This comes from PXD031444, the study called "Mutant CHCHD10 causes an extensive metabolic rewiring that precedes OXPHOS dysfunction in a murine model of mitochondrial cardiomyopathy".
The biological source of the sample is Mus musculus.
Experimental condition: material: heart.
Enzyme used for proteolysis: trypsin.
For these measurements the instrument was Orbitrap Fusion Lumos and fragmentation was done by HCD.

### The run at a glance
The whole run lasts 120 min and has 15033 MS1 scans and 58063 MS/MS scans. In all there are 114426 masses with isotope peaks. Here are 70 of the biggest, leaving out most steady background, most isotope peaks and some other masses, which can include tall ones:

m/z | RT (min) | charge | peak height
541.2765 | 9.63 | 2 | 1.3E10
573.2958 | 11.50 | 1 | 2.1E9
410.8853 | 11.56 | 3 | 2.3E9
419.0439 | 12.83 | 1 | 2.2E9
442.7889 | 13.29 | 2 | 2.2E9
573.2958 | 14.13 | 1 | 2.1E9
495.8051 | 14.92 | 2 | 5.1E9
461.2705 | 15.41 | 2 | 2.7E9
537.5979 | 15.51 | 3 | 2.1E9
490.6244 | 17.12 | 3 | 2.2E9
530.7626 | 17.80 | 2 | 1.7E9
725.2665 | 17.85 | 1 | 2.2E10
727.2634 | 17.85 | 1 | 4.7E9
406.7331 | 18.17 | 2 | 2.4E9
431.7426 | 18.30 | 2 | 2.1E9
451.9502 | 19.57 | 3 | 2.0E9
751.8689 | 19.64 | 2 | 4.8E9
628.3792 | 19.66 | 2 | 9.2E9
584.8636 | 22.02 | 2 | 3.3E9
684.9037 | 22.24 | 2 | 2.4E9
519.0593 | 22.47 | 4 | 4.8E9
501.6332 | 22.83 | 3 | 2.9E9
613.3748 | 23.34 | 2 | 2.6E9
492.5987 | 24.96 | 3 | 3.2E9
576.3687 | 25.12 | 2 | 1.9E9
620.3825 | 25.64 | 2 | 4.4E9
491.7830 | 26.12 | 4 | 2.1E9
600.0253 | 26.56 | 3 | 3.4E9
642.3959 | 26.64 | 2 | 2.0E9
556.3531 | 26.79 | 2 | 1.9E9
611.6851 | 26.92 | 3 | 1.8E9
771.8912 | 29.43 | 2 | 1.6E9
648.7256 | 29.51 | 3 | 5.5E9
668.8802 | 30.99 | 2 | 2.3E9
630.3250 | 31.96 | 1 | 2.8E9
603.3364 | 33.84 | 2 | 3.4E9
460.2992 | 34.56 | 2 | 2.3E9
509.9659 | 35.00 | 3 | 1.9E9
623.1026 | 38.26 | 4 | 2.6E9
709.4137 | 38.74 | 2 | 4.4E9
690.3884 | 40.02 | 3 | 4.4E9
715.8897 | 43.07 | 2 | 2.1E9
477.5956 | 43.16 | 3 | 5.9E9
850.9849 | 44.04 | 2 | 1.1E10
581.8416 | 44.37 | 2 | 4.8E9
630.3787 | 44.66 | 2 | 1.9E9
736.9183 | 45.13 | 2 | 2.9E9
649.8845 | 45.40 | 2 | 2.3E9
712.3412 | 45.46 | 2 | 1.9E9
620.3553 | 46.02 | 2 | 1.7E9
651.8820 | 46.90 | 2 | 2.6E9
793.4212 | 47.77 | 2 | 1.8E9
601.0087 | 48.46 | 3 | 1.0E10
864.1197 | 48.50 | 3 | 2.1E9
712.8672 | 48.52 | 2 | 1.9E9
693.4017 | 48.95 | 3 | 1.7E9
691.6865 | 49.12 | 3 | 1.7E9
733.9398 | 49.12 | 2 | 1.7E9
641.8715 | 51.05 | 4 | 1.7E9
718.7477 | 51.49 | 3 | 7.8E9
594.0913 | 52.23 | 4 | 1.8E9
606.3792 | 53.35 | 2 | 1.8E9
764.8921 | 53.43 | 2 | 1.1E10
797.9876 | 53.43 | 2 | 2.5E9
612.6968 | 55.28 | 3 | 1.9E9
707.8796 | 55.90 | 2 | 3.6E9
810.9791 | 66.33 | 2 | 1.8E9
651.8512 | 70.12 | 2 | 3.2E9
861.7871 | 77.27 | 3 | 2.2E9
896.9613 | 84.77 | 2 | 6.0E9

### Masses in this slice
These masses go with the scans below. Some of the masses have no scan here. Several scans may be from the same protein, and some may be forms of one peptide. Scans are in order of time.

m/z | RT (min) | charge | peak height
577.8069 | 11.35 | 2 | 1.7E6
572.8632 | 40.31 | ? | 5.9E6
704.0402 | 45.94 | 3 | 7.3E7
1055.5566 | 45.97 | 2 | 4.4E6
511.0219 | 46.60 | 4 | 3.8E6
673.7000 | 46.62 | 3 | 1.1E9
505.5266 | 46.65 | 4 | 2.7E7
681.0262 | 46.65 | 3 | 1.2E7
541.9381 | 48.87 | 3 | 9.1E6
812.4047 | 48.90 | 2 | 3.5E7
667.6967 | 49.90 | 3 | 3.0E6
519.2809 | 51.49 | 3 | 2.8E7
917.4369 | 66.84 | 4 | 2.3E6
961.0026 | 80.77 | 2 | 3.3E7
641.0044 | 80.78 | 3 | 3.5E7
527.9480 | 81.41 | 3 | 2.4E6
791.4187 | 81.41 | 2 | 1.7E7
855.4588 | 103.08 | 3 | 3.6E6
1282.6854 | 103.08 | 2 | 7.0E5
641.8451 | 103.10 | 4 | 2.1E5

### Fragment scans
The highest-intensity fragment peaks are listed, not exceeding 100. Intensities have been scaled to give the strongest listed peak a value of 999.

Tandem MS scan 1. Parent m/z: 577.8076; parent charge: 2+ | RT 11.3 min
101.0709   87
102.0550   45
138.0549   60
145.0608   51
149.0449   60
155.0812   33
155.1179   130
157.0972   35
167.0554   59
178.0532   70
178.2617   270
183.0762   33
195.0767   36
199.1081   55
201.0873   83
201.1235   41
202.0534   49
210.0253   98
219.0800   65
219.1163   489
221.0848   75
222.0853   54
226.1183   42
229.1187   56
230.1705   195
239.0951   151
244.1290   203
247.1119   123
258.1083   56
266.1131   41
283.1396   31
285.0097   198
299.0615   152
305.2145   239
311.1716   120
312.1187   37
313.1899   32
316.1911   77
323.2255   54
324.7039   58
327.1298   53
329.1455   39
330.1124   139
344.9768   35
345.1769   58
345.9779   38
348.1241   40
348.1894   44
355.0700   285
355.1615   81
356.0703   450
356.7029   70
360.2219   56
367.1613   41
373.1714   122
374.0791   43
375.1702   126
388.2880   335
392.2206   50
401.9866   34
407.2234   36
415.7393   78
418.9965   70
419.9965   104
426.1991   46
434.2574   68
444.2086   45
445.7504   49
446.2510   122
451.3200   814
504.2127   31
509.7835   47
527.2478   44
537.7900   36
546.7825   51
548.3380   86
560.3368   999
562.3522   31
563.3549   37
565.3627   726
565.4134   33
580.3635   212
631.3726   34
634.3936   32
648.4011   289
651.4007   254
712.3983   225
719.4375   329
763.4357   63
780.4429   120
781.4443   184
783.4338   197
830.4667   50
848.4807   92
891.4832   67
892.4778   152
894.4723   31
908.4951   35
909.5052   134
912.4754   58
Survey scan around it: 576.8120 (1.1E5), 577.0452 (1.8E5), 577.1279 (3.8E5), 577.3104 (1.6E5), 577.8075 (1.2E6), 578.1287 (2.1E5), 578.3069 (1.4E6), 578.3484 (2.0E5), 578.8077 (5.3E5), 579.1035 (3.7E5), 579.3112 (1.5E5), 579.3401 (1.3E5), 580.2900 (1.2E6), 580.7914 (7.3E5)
Peak labels: 451.3200 -> y1 +K(tmtpro); 580.3635 -> y2 +E; 651.4007 -> y3 +A; 780.4429 -> y4 +E; 908.4951 -> y5 +Q; 247.1119 -> b2 +M(ox)V; 375.1702 -> b3 +Q; 504.2127 -> b4 +E; 562.3522 -> y2-H2O; 891.4832 -> y5-NH3; 445.7504 -> y5-H2O++; 311.1716 -> b3-CH4SO; 219.1163 -> a2; 101.0709 -> immonium Q; 102.0550 -> immonium E; 305.2145 -> whole tag
Sequence: M(ox)VQEAEK(tmtpro) - near certain

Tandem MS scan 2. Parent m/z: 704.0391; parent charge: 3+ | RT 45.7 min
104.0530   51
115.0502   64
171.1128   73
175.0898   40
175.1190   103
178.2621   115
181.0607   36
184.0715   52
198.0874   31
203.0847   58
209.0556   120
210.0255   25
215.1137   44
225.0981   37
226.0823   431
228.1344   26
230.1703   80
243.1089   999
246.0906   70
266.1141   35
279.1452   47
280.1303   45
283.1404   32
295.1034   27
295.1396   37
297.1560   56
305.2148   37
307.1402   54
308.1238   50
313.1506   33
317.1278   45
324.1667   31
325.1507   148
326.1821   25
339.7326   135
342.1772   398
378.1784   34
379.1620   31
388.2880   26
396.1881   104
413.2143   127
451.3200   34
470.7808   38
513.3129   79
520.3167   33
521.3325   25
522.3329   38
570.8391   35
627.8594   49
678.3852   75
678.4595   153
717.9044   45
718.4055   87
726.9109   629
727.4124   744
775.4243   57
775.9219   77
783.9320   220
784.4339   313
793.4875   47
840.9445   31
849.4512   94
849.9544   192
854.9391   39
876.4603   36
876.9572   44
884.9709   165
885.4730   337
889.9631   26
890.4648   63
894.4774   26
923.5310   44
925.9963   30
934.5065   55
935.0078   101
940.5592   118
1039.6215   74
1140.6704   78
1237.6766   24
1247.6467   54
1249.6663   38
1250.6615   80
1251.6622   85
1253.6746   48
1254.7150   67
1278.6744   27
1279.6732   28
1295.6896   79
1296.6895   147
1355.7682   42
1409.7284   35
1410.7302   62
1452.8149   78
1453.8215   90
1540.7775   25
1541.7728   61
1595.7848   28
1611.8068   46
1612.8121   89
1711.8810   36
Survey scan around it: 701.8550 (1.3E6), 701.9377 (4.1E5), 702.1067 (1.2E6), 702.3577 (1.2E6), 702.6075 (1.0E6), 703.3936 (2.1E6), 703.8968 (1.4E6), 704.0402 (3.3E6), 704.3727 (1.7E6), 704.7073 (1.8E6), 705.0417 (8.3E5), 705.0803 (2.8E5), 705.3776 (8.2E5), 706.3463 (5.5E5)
Peak labels: 175.1190 -> y1 +R; 678.4595 -> y3 +AK(tmtpro); 339.7326 -> y3++; 793.4875 -> y4 +D; 940.5592 -> y5 +F; 470.7808 -> y5++; 1039.6215 -> y6 +V; 520.3167 -> y6++; 1140.6704 -> y7 +T; 570.8391 -> y7++; 1254.7150 -> y8 +N; 627.8594 -> y8++; 1355.7682 -> y9 +T; 678.3852 -> y9++; 1452.8149 -> y10 +P; 726.9109 -> y10++; 783.9320 -> y11++ +N; 849.4512 -> y12++ +M; 884.9709 -> y13++ +A; 934.5065 -> y14++ +V; 243.1089 -> b2 +NQ; 342.1772 -> b3 +V; 413.2143 -> b4 +A; 923.5310 -> y5-NH3; 1237.6766 -> y8-NH3; 717.9044 -> y10-H2O++; 775.4243 -> y11-NH3++; 840.9445 -> y12-NH3++; 876.4603 -> y13-NH3++; 925.9963 -> y14-NH3++; 225.0981 -> b2-H2O; 226.0823 -> b2-NH3; 324.1667 -> b3-H2O; 325.1507 -> b3-NH3; 396.1881 -> b4-NH3; 215.1137 -> a2; 171.1128 -> int. VA; 175.0898 -> int. AM-CO; 203.0847 -> int. AM; 228.1344 -> int. QV; 246.0906 -> int. MN; 295.1396 -> int. NPT-H2O; 313.1506 -> int. NPT; 317.1278 -> int. AMN; 104.0530 -> immonium M; 305.2148 -> whole tag; 727.4124 -> y10++ iso1; 775.9219 -> y11-NH3++ iso1; 784.4339 -> y11++ iso1; 876.9572 -> y13-NH3++ iso1; 885.4730 -> y13++ iso1; 935.0078 -> y14++ iso1; 1453.8215 -> y10 iso1
Sequence: NQVAMNPTNTVFDAK(tmtpro)R - near certain

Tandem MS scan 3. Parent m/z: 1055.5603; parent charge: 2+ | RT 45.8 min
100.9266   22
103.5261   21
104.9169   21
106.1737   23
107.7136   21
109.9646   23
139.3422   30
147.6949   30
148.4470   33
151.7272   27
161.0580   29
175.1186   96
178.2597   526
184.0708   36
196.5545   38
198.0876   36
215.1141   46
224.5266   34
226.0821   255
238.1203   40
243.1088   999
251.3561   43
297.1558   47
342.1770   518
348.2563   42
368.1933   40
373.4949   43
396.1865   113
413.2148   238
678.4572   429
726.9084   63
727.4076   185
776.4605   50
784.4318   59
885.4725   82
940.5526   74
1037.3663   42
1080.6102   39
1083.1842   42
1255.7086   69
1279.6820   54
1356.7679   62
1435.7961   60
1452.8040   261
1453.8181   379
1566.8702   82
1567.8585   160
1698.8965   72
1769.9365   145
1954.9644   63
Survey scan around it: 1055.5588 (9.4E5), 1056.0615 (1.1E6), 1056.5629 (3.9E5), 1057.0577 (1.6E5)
The same neutral mass as scan 2, at another charge and at about the same time. Shared peaks include that scan's b2, b3, b4, y1, y3, y5, y10 and y10++.
Peak labels: 175.1186 -> y1 +R; 678.4572 -> y3 +AK(tmtpro); 940.5526 -> y5 +FD; 1452.8040 -> y10; 726.9084 -> y10++; 243.1088 -> b2 +NQ; 342.1770 -> b3 +V; 413.2148 -> b4 +A; 776.4605 -> y4-NH3; 1435.7961 -> y10-NH3; 226.0821 -> b2-NH3; 396.1865 -> b4-NH3; 215.1141 -> a2; 1453.8181 -> y10 iso1
Sequence: NQVAMNPTNTVFDAK(tmtpro)R - near certain

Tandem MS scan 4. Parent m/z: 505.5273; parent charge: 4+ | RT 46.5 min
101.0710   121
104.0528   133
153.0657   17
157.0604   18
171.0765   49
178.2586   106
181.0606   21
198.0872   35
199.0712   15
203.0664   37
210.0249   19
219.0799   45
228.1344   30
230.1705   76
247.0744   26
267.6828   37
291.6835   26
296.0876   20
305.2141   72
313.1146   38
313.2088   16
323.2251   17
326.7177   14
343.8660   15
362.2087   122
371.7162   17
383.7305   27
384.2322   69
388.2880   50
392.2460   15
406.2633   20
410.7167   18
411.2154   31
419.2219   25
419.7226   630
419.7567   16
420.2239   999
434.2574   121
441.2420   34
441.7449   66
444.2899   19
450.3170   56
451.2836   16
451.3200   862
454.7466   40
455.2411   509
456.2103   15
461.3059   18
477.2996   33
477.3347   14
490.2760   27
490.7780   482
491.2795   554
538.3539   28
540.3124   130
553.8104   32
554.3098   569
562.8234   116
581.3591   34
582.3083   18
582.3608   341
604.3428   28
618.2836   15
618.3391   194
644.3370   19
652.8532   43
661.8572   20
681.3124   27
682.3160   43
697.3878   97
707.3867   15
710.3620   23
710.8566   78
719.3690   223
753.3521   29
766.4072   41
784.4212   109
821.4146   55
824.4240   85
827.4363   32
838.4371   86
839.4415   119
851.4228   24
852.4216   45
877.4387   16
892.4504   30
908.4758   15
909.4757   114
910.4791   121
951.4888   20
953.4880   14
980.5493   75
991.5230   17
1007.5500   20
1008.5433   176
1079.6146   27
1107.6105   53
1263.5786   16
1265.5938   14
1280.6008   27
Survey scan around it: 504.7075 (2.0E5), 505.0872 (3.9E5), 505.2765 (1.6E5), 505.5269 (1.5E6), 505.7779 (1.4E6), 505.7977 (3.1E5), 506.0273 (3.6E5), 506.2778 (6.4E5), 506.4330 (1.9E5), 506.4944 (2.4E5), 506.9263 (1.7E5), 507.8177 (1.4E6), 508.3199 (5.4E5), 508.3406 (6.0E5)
Peak labels: 451.3200 -> y1 +K(tmtpro); 582.3608 -> y2 +M; 291.6835 -> y2++; 697.3878 -> y3 +D; 784.4212 -> y4 +S; 362.2087 -> b3++ +(tmtpro)-RFD; 838.4371 -> b4 +D; 419.7226 -> b4++; 909.4757 -> b5 +A; 455.2411 -> b5++; 1008.5433 -> b6 +V; 1107.6105 -> b7 +V; 554.3098 -> b7++; 618.3391 -> b8++ +Q; 661.8572 -> b9++ +S; 719.3690 -> b10++ +D; 766.4072 -> y4-H2O; 821.4146 -> b4-NH3; 410.7167 -> b4-H2O++; 892.4504 -> b5-NH3; 991.5230 -> b6-NH3; 652.8532 -> b9-H2O++; 710.3620 -> b10-H2O++; 710.8566 -> b10-NH3++; 980.5493 -> a6; 1079.6146 -> a7; 203.0664 -> int. SD; 219.0799 -> int. DM-CO; 228.1344 -> int. VQ; 247.0744 -> int. DM; 101.0710 -> immonium Q; 104.0528 -> immonium M; 305.2141 -> whole tag; 910.4791 -> b5 iso1
Sequence: (tmtpro)-RFDDAVVQSDMK(tmtpro) - near certain

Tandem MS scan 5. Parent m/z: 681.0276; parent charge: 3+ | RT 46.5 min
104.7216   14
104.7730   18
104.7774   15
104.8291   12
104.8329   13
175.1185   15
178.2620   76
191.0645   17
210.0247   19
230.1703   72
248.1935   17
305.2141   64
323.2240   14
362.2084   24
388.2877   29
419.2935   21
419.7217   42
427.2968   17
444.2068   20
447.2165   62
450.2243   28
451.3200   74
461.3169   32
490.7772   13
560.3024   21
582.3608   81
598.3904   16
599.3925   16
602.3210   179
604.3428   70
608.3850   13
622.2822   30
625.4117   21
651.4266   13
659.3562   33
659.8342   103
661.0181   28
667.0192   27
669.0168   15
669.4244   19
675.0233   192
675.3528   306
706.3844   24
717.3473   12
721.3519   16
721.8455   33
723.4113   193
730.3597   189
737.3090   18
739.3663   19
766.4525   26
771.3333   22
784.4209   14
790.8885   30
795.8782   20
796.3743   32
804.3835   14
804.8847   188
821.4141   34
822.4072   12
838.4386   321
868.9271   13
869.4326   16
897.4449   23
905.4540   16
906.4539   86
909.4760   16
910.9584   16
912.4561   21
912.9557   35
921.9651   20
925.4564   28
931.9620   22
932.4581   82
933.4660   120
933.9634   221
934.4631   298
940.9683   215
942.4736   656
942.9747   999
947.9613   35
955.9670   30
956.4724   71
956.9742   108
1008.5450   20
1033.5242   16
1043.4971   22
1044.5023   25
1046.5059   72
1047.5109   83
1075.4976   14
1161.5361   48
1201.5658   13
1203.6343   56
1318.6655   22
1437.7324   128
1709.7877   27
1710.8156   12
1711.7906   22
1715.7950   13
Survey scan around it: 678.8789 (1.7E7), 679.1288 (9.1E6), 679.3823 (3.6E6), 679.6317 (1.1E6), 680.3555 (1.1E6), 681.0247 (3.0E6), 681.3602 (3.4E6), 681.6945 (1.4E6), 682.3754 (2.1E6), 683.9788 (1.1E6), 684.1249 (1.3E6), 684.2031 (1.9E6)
Against scan 4, this peptide measures about 21.98 Da heavier. Shared peaks include scan 4's b3++, b4, b4++, b5, b6, y1 and y2. Shifted by that mass, divided by the ion's charge: that scan's b10++ to 730.3597.
Peak labels: 451.3200 -> y1 +K(tmtpro); 582.3608 -> y2 +M; 934.4631 -> y5 +QSD(na); 1033.5242 -> y6 +V; 1203.6343 -> y8 +AV; 602.3210 -> y8++; 1318.6655 -> y9 +D; 659.8342 -> y9++; 717.3473 -> y10++ +D; 790.8885 -> y11++ +F; 461.3169 -> b1 +(tmtpro)-R; 608.3850 -> b2 +F; 723.4113 -> b3 +D; 362.2084 -> b3++; 838.4386 -> b4 +D; 419.7217 -> b4++; 909.4760 -> b5 +A; 1008.5450 -> b6 +V; 730.3597 -> b10++; 795.8782 -> b11++ +M; 706.3844 -> b3-NH3; 821.4141 -> b4-NH3; 721.3519 -> b10-H2O++; 721.8455 -> b10-NH3++; 675.0233 -> p-H2O+++; 675.3528 -> p-NH3+++; 305.2141 -> whole tag; 796.3743 -> b11++ iso1
Sequence: (tmtpro)-RFDDAVVQSDMK(tmtpro) with a sodium ion in place of a proton (+21.982 Da); the site is not settled - very likely

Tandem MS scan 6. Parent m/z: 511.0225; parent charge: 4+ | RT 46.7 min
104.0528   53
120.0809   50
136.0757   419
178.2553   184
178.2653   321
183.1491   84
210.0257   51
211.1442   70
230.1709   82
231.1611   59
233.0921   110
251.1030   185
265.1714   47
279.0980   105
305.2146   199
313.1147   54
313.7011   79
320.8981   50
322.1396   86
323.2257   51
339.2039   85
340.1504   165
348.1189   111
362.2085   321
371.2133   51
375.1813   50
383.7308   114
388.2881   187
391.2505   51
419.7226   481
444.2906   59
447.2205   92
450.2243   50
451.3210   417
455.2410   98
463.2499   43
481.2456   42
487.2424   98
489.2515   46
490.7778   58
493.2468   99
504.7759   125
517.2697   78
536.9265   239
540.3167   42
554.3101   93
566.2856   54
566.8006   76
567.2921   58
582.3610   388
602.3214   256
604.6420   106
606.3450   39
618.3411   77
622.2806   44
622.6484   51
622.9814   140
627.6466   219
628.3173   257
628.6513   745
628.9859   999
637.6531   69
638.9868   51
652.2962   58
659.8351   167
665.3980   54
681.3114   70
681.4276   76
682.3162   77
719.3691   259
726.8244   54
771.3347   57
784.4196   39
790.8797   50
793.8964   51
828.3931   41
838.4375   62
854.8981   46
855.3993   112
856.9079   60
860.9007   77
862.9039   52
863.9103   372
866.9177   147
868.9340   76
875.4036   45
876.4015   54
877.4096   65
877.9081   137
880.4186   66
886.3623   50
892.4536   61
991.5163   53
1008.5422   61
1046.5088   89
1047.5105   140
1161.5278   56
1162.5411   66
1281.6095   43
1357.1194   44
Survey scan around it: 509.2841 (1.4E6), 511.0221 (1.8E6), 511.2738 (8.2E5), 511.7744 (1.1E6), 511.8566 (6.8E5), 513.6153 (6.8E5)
The same neutral mass as scan 5, at another charge and at about the same time. Recurring here: scan 5's b4, b4++, b6, y1, y2, y8++, y9++ and y11++.
Peak labels: 451.3210 -> y1 +K(tmtpro); 582.3610 -> y2 +M; 719.3691 -> y3 +D(na); 517.2697 -> y6++ +VQS; 566.8006 -> y7++ +V; 602.3214 -> y8++ +A; 659.8351 -> y9++ +D; 790.8797 -> y11++ +FD; 231.1611 -> b1++ +(tmtpro)-R; 362.2085 -> b3++ +FD; 838.4375 -> b4 +D; 419.7226 -> b4++; 455.2410 -> b5++ +A; 1008.5422 -> b6 +V; 504.7759 -> b6++; 554.3101 -> b7++ +V; 618.3411 -> b8++ +Q; 892.4536 -> b5-NH3; 991.5163 -> b6-NH3; 104.0528 -> immonium M; 120.0809 -> immonium F; 305.2146 -> whole tag
Sequence: (tmtpro)-RFDDAVVQSDMK(tmtpro), carrying a sodium ion in place of a proton (+21.982 Da) at an undetermined site - very likely

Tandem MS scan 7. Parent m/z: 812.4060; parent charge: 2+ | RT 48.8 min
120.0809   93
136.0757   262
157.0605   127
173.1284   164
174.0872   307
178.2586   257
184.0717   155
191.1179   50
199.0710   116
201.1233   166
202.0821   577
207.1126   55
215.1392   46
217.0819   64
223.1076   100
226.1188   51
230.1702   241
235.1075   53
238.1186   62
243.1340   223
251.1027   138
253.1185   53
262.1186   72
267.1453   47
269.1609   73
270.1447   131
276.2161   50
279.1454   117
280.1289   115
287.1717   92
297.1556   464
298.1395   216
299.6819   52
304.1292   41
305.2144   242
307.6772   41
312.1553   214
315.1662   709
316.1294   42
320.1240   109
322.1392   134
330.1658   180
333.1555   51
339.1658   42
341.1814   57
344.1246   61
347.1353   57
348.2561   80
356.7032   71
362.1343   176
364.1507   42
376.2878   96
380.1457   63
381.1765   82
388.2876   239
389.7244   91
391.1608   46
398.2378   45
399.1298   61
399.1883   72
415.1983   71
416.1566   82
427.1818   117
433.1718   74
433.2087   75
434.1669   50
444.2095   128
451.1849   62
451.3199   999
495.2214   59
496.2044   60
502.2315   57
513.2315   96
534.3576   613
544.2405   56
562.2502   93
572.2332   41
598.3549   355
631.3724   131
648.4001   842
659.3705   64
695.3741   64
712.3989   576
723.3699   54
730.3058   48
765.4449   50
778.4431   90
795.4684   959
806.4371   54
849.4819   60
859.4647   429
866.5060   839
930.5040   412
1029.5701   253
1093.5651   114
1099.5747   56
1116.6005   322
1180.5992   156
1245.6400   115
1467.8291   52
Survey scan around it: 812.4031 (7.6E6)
Peak labels: 451.3199 -> y1 +K(tmtpro); 598.3549 -> y2 +M(ox); 712.3989 -> y3 +N; 859.4647 -> y4 +F; 930.5040 -> y5 +A; 1093.5651 -> y6 +Y; 1180.5992 -> y7 +S; 202.0821 -> b2 +NS; 315.1662 -> b3 +L; 444.2095 -> b4 +E; 534.3576 -> y2-CH4SO; 648.4001 -> y3-CH4SO; 695.3741 -> y3-NH3; 795.4684 -> y4-CH4SO; 866.5060 -> y5-CH4SO; 1029.5701 -> y6-CH4SO; 1116.6005 -> y7-CH4SO; 1245.6400 -> y8-CH4SO; 184.0717 -> b2-H2O; 297.1556 -> b3-H2O; 298.1395 -> b3-NH3; 427.1818 -> b4-NH3; 513.2315 -> b5-H2O; 174.0872 -> a2; 287.1717 -> a3; 304.1292 -> int. SYA-H2O; 312.1553 -> int. SLE-H2O; 322.1392 -> int. SYA; 330.1658 -> int. SLE; 333.1555 -> int. AFN; 362.1343 -> int. ESY-H2O; 380.1457 -> int. ESY; 451.1849 -> int. ESYA; 120.0809 -> immonium F; 136.0757 -> immonium Y; 305.2144 -> whole tag
Sequence: NSLESYAFNM(ox)K(tmtpro) - near certain

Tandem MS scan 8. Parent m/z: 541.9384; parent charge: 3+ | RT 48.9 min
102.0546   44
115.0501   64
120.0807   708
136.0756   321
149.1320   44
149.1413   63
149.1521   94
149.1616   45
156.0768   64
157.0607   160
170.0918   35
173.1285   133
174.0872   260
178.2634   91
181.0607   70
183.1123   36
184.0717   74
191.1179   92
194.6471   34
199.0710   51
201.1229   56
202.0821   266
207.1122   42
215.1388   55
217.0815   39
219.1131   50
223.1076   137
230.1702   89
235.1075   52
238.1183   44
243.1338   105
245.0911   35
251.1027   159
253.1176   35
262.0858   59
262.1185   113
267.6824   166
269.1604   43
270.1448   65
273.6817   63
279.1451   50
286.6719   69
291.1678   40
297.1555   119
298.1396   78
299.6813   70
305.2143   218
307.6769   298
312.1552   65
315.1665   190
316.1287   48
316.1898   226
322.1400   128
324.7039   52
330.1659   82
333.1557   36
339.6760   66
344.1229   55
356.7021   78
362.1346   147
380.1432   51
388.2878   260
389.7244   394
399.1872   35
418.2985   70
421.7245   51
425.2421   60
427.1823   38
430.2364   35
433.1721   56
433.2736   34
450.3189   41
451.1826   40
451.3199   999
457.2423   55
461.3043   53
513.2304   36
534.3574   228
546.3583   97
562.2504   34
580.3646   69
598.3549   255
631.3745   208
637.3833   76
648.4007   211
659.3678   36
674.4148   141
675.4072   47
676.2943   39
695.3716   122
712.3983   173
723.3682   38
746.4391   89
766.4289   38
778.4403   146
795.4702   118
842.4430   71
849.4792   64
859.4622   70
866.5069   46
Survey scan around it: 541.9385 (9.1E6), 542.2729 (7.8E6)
The same neutral mass as scan 7, at another charge and at about the same time. Recurring here: scan 7's b2, b3, y1, y2, y3 and y4.
Peak labels: 451.3199 -> y1 +K(tmtpro); 598.3549 -> y2 +M(ox); 299.6813 -> y2++; 712.3983 -> y3 +N; 356.7021 -> y3++; 859.4622 -> y4 +F; 430.2364 -> y4++; 202.0821 -> b2 +NS; 315.1665 -> b3 +L; 534.3574 -> y2-CH4SO; 267.6824 -> y2-CH4SO++; 291.1678 -> y2-NH3++; 648.4007 -> y3-CH4SO; 695.3716 -> y3-NH3; 324.7039 -> y3-CH4SO++; 795.4702 -> y4-CH4SO; 842.4430 -> y4-NH3; 421.7245 -> y4-NH3++; 866.5069 -> y5-CH4SO; 457.2423 -> y5-NH3++; 184.0717 -> b2-H2O; 297.1555 -> b3-H2O; 298.1396 -> b3-NH3; 427.1823 -> b4-NH3; 513.2304 -> b5-H2O; 676.2943 -> b6-H2O; 174.0872 -> a2; 312.1552 -> int. SLE-H2O; 322.1400 -> int. SYA; 330.1659 -> int. SLE; 333.1557 -> int. AFN; 362.1346 -> int. ESY-H2O; 380.1432 -> int. ESY; 451.1826 -> int. ESYA; 102.0546 -> immonium E; 120.0807 -> immonium F; 136.0756 -> immonium Y; 305.2143 -> whole tag
Sequence: NSLESYAFNM(ox)K(tmtpro) - near certain

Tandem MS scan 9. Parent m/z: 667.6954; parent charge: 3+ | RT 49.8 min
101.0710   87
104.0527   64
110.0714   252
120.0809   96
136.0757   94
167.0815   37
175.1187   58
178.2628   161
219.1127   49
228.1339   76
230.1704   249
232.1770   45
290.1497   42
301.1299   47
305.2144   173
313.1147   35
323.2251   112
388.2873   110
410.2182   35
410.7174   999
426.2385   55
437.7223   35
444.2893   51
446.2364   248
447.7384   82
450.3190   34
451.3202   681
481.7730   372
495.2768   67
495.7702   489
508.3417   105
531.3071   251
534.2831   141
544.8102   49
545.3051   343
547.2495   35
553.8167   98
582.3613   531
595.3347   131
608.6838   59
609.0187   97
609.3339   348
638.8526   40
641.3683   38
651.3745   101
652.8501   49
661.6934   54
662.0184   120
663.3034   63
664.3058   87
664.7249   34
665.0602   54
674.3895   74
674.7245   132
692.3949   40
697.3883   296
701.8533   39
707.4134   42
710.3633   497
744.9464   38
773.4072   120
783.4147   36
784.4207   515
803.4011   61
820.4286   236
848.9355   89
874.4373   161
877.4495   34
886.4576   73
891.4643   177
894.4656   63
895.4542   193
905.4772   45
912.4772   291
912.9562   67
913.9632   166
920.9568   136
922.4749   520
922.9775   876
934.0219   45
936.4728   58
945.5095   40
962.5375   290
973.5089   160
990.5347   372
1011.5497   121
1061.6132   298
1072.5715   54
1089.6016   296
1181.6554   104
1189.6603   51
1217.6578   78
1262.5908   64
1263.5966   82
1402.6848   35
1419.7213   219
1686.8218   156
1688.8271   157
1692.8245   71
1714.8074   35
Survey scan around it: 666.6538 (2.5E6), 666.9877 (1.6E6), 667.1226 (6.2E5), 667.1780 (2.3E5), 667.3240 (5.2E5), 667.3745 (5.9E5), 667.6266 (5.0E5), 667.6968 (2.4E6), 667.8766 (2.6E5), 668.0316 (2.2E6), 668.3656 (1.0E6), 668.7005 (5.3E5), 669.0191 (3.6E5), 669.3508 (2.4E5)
Peak labels: 451.3202 -> y1 +K(tmtpro); 582.3613 -> y2 +M; 697.3883 -> y3 +D; 784.4207 -> y4 +S; 912.4772 -> y5 +Q; 1011.5497 -> y6 +V; 1181.6554 -> y8 +AV; 820.4286 -> b4; 410.7174 -> b4++; 891.4643 -> b5 +A; 446.2364 -> b5++; 990.5347 -> b6 +V; 495.7702 -> b6++; 1089.6016 -> b7 +V; 545.3051 -> b7++; 1217.6578 -> b8 +Q; 609.3339 -> b8++; 652.8501 -> b9++ +S; 1419.7213 -> b10 +D; 710.3633 -> b10++; 894.4656 -> y5-H2O; 895.4542 -> y5-NH3; 447.7384 -> y5-H2O++; 803.4011 -> b4-NH3; 874.4373 -> b5-NH3; 437.7223 -> b5-NH3++; 973.5089 -> b6-NH3; 1072.5715 -> b7-NH3; 1402.6848 -> b10-NH3; 701.8533 -> b10-NH3++; 962.5375 -> a6; 1061.6132 -> a7; 1189.6603 -> a8; 661.6934 -> p-H2O+++; 662.0184 -> p-NH3+++; 228.1339 -> int. VQ; 101.0710 -> immonium Q; 104.0527 -> immonium M; 120.0809 -> immonium F; 305.2144 -> whole tag
Sequence: (tmtpro)-RFD(-h2o)DAVVQSDMK(tmtpro) - toss-up; or (tmtpro)-RFDD(-h2o)AVVQSDMK(tmtpro) - toss-up

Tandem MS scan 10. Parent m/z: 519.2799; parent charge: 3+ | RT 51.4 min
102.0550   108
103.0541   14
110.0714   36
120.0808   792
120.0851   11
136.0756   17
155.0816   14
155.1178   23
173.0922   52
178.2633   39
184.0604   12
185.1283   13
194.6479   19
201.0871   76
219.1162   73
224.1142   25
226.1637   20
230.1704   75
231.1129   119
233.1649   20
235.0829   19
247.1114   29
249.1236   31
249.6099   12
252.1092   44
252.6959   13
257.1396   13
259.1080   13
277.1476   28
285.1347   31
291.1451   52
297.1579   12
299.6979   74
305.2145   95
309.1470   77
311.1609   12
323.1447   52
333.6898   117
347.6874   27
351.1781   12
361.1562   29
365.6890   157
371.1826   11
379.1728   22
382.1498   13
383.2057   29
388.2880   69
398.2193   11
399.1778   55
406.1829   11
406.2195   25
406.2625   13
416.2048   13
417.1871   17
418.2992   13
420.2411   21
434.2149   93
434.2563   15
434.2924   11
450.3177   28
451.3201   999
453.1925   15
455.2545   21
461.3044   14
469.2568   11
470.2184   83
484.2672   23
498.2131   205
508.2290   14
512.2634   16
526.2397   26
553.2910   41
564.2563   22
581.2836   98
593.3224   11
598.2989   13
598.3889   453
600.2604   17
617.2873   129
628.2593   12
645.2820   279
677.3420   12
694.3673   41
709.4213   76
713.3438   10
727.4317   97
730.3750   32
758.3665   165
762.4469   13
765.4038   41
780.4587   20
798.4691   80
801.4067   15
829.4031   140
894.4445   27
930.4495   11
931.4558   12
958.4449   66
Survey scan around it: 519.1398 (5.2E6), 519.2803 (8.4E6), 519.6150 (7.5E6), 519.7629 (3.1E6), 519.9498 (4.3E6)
Peak labels: 451.3201 -> y1 +K(tmtpro); 226.1637 -> y1++; 598.3889 -> y2 +F; 299.6979 -> y2++; 727.4317 -> y3 +E; 798.4691 -> y4 +A; 247.1114 -> b2 +M(ox)V; 361.1562 -> b3 +N; 498.2131 -> b4 +H; 249.6099 -> b4++; 645.2820 -> b5 +F; 323.1447 -> b5++; 758.3665 -> b6 +I; 829.4031 -> b7 +A; 958.4449 -> b8 +E; 434.2924 -> y1-NH3; 709.4213 -> y3-H2O; 780.4587 -> y4-H2O; 297.1579 -> b3-CH4SO; 434.2149 -> b4-CH4SO; 581.2836 -> b5-CH4SO; 628.2593 -> b5-NH3; 694.3673 -> b6-CH4SO; 765.4038 -> b7-CH4SO; 894.4445 -> b8-CH4SO; 219.1162 -> a2; 470.2184 -> a4; 617.2873 -> a5; 730.3750 -> a6; 801.4067 -> a7; 930.4495 -> a8; 173.0922 -> int. AE-CO; 185.1283 -> int. IA; 201.0871 -> int. AE; 224.1142 -> int. NH-CO; 252.1092 -> int. NH; 257.1396 -> int. HF-CO; 285.1347 -> int. HF; 351.1781 -> int. VNH; 398.2193 -> int. HFI; 399.1778 -> int. NHF; 469.2568 -> int. HFIA; 512.2634 -> int. NHFI; 102.0550 -> immonium E; 110.0714 -> immonium H; 120.0808 -> immonium F; 305.2145 -> whole tag; 931.4558 -> a8 iso1
Sequence: M(ox)VNHFIAEFK(tmtpro) - near certain

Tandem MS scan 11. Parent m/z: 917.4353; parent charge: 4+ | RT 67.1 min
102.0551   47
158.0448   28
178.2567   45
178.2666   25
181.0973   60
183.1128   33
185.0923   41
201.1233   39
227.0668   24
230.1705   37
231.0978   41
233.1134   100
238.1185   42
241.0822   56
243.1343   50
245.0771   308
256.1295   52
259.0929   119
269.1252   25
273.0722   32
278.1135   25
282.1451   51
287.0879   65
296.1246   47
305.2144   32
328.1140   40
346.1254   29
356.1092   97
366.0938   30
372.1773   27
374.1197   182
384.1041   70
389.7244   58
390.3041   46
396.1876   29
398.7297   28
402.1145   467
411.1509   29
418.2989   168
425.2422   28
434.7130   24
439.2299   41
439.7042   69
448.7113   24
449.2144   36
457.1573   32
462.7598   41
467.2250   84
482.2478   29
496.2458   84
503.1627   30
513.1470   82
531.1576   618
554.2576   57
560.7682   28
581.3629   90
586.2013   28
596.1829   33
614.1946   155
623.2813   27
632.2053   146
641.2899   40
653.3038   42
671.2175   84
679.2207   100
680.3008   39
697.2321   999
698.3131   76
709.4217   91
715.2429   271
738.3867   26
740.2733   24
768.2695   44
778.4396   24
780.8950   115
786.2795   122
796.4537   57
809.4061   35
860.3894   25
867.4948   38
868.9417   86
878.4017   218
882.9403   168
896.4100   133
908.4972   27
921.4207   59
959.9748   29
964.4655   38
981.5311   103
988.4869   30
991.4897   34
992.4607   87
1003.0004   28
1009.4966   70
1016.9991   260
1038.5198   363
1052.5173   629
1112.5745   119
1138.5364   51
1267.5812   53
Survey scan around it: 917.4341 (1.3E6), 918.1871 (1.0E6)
Peak labels: 233.1134 -> y2 +VD; 418.2989 -> b1 +(tmtpro)-L; 581.3629 -> b2 +Y; 709.4217 -> b3 +Q; 796.4537 -> b4 +S; 867.4948 -> b5 +A; 981.5311 -> b7 +GG; 1112.5745 -> b8 +M; 778.4396 -> b4-H2O; 390.3041 -> a1; 102.0551 -> immonium E; 305.2144 -> whole tag
Sequence: (tmtpro)-LYQSAGGMPGGM(ox)PGGFPGGGAPPSGGASSGPTIEEVD - toss-up

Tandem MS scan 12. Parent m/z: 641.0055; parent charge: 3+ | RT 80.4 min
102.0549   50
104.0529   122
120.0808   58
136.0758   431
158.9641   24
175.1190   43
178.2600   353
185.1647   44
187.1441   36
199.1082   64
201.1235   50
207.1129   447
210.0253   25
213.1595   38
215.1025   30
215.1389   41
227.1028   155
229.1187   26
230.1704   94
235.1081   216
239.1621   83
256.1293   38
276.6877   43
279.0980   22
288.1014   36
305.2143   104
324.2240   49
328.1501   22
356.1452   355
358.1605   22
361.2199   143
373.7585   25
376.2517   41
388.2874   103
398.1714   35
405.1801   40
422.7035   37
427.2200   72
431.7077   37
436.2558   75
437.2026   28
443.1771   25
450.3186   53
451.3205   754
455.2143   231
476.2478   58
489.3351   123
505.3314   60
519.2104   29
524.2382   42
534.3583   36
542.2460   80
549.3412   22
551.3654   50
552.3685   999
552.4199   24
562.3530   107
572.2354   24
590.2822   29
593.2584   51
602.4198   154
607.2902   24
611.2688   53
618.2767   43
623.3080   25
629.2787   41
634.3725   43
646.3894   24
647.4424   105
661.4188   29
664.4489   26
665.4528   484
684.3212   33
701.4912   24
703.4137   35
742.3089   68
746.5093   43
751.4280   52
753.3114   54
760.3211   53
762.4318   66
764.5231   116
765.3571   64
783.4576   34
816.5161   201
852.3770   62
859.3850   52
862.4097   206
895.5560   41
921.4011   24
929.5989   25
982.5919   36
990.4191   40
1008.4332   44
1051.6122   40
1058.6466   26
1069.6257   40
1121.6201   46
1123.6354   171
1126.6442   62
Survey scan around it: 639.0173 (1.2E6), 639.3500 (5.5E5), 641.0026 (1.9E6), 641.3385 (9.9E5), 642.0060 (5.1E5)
Peak labels: 451.3205 -> y1 +K(tmtpro); 552.3685 -> y2 +T; 276.6877 -> y2++; 665.4528 -> y3 +L; 764.5231 -> y4 +V; 895.5560 -> y5 +M; 982.5919 -> y6 +S; 1069.6257 -> y7 +S; 235.1081 -> b2 +SF; 398.1714 -> b3 +Y; 753.3114 -> b6 +PEE; 852.3770 -> b7 +V; 534.3583 -> y2-H2O; 647.4424 -> y3-H2O; 324.2240 -> y3-H2O++; 746.5093 -> y4-H2O; 373.7585 -> y4-H2O++; 1051.6122 -> y7-H2O; 921.4011 -> b8-H2O; 1008.4332 -> b9-H2O; 207.1129 -> a2; 185.1647 -> int. VL-CO; 187.1441 -> int. LT-CO; 199.1082 -> int. PE-CO; 201.1235 -> int. EV-CO; 213.1595 -> int. VL; 215.1389 -> int. LT; 227.1028 -> int. PE; 229.1187 -> int. EV; 356.1452 -> int. PEE; 358.1605 -> int. EEV; 405.1801 -> int. VSSM; 455.2143 -> int. PEEV; 519.2104 -> int. YPEE; 542.2460 -> int. PEEVS; 629.2787 -> int. PEEVSS; 102.0549 -> immonium E; 104.0529 -> immonium M; 120.0808 -> immonium F; 136.0758 -> immonium Y; 305.2143 -> whole tag
Sequence: SFYPEEVSSMVLTK(tmtpro) - near certain

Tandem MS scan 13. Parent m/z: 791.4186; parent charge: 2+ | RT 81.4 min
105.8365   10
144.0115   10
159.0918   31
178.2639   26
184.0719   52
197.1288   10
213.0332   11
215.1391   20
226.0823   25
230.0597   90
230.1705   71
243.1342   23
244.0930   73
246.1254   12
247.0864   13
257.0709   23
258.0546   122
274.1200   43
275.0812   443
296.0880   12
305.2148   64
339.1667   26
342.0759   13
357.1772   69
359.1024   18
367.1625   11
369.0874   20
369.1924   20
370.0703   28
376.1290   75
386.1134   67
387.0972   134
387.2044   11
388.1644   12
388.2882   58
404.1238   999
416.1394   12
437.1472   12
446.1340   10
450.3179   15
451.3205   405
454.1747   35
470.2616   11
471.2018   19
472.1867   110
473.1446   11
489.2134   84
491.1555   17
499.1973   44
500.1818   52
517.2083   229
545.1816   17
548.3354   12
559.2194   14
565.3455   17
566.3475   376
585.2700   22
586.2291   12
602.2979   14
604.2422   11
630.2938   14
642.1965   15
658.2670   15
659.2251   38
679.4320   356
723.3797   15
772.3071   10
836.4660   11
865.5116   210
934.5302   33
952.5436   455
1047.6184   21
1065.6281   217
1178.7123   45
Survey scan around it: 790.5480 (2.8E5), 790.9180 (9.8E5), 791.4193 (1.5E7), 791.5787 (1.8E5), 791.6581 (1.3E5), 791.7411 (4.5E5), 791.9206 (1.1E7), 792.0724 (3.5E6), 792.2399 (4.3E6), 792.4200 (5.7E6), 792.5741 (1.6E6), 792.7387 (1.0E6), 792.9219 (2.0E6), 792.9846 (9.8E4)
Peak labels: 451.3205 -> y1 +K(tmtpro); 566.3475 -> y2 +D; 679.4320 -> y3 +L; 865.5116 -> y4 +W; 952.5436 -> y5 +S; 1065.6281 -> y6 +I; 1178.7123 -> y7 +I; 275.0812 -> b2 +C(cam)N; 404.1238 -> b3 +E; 517.2083 -> b4 +I; 630.2938 -> b5 +I; 548.3354 -> y2-H2O; 934.5302 -> y5-H2O; 1047.6184 -> y6-H2O; 257.0709 -> b2-H2O; 258.0546 -> b2-NH3; 386.1134 -> b3-H2O; 387.0972 -> b3-NH3; 499.1973 -> b4-H2O; 500.1818 -> b4-NH3; 247.0864 -> a2; 376.1290 -> a3; 489.2134 -> a4; 602.2979 -> a5; 215.1391 -> int. EI-CO; 226.0823 -> int. NE-H2O; 243.1342 -> int. EI; 244.0930 -> int. NE; 246.1254 -> int. SW-CO; 274.1200 -> int. SW; 339.1667 -> int. NEI-H2O; 357.1772 -> int. NEI; 369.1924 -> int. ISW-H2O; 387.2044 -> int. ISW; 470.2616 -> int. NEII; 159.0918 -> immonium W; 305.2148 -> whole tag
Sequence: C(cam)NEIISWLDK(tmtpro) - near certain

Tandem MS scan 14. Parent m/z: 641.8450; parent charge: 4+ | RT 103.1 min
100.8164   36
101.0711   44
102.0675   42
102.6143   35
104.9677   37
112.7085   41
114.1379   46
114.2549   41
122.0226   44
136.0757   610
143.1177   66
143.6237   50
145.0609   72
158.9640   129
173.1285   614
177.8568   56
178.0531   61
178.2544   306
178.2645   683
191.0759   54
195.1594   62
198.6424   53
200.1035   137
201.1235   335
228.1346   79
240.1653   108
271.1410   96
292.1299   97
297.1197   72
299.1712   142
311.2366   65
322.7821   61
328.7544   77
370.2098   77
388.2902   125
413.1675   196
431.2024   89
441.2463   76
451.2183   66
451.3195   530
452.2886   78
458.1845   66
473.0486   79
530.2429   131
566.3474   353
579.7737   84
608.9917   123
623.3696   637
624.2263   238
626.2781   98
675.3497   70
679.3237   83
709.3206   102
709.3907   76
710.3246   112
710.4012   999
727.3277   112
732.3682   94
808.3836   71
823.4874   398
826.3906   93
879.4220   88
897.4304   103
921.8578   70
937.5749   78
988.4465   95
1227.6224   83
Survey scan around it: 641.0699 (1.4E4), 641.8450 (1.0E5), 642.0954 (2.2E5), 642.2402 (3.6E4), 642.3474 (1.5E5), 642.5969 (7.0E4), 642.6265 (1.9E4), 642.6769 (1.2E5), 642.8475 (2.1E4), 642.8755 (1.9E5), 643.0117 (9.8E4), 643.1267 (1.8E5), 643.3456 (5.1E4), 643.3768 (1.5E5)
Peak labels: 451.3195 -> y1 +K(tmtpro); 566.3474 -> y2 +D; 623.3696 -> y3 +G; 710.4012 -> y4 +S; 823.4874 -> y5 +L; 201.1235 -> b2 +SI; 727.3277 -> b7; 826.3906 -> b8 +V; 897.4304 -> b9 +A; 709.3206 -> b7-H2O; 808.3836 -> b8-H2O; 879.4220 -> b9-H2O; 173.1285 -> a2; 145.0609 -> int. SG; 200.1035 -> int. QA; 228.1346 -> int. IN; 271.1410 -> int. QAA; 292.1299 -> int. AYG; 299.1712 -> int. AVQ; 370.2098 -> int. AAVQ; 413.1675 -> int. PDEA; 101.0711 -> immonium Q; 136.0757 -> immonium Y
Sequence: SINPDEAVAYGAAVQAAILSGDK(tmtpro) - very likely

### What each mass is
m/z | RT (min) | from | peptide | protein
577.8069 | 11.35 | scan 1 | M(ox)VQEAEK(tmtpro) | Hspa8
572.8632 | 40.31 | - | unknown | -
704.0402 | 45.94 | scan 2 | NQVAMNPTNTVFDAK(tmtpro)R | Hspa8
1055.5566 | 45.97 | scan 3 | NQVAMNPTNTVFDAK(tmtpro)R | Hspa8
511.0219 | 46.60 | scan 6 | (tmtpro)-RFDDAVVQSDMK(tmtpro) plus a sodium ion in place of a proton (+21.982 Da), site not determined | Hspa8
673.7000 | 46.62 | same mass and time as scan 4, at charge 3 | (tmtpro)-RFDDAVVQSDMK(tmtpro) | Hspa8
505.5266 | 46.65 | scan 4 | (tmtpro)-RFDDAVVQSDMK(tmtpro) | Hspa8
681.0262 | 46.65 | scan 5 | (tmtpro)-RFDDAVVQSDMK(tmtpro) with a sodium ion in place of a proton (+21.982 Da); the site is not settled | Hspa8
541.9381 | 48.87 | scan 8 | NSLESYAFNM(ox)K(tmtpro) | Hspa8
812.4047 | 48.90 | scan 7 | NSLESYAFNM(ox)K(tmtpro) | Hspa8
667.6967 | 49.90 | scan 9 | (tmtpro)-RFD(-h2o)DAVVQSDMK(tmtpro) (site uncertain) | Hspa8
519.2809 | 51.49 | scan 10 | M(ox)VNHFIAEFK(tmtpro) | Hspa8
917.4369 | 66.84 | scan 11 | (tmtpro)-LYQSAGGMPGGM(ox)PGGFPGGGAPPSGGASSGPTIEEVD (uncertain) | Hspa8, if the peptide is right
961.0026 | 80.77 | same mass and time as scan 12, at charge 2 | SFYPEEVSSMVLTK(tmtpro) | Hspa8
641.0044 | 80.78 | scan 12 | SFYPEEVSSMVLTK(tmtpro) | Hspa8
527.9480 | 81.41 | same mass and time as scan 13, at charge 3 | C(cam)NEIISWLDK(tmtpro) | Hspa8
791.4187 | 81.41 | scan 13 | C(cam)NEIISWLDK(tmtpro) | Hspa8
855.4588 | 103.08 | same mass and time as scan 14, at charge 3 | SINPDEAVAYGAAVQAAILSGDK(tmtpro) | Hspa8
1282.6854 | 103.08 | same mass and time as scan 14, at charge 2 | SINPDEAVAYGAAVQAAILSGDK(tmtpro) | Hspa8
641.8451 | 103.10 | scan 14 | SINPDEAVAYGAAVQAAILSGDK(tmtpro) | Hspa8

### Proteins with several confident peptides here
- Scans 1, 2, 3, 4, 5, 6, 7, 8, 9, 10, 12, 13 and 14: 8 peptides of Heat shock cognate 71 kDa protein (Hspa8, P63017). These scans cover residues 57-72, 77-88, 113-126, 237-246, 362-384, 518-524, 540-550 and 574-583 of its 646 residues. Scan 11 may belong here too.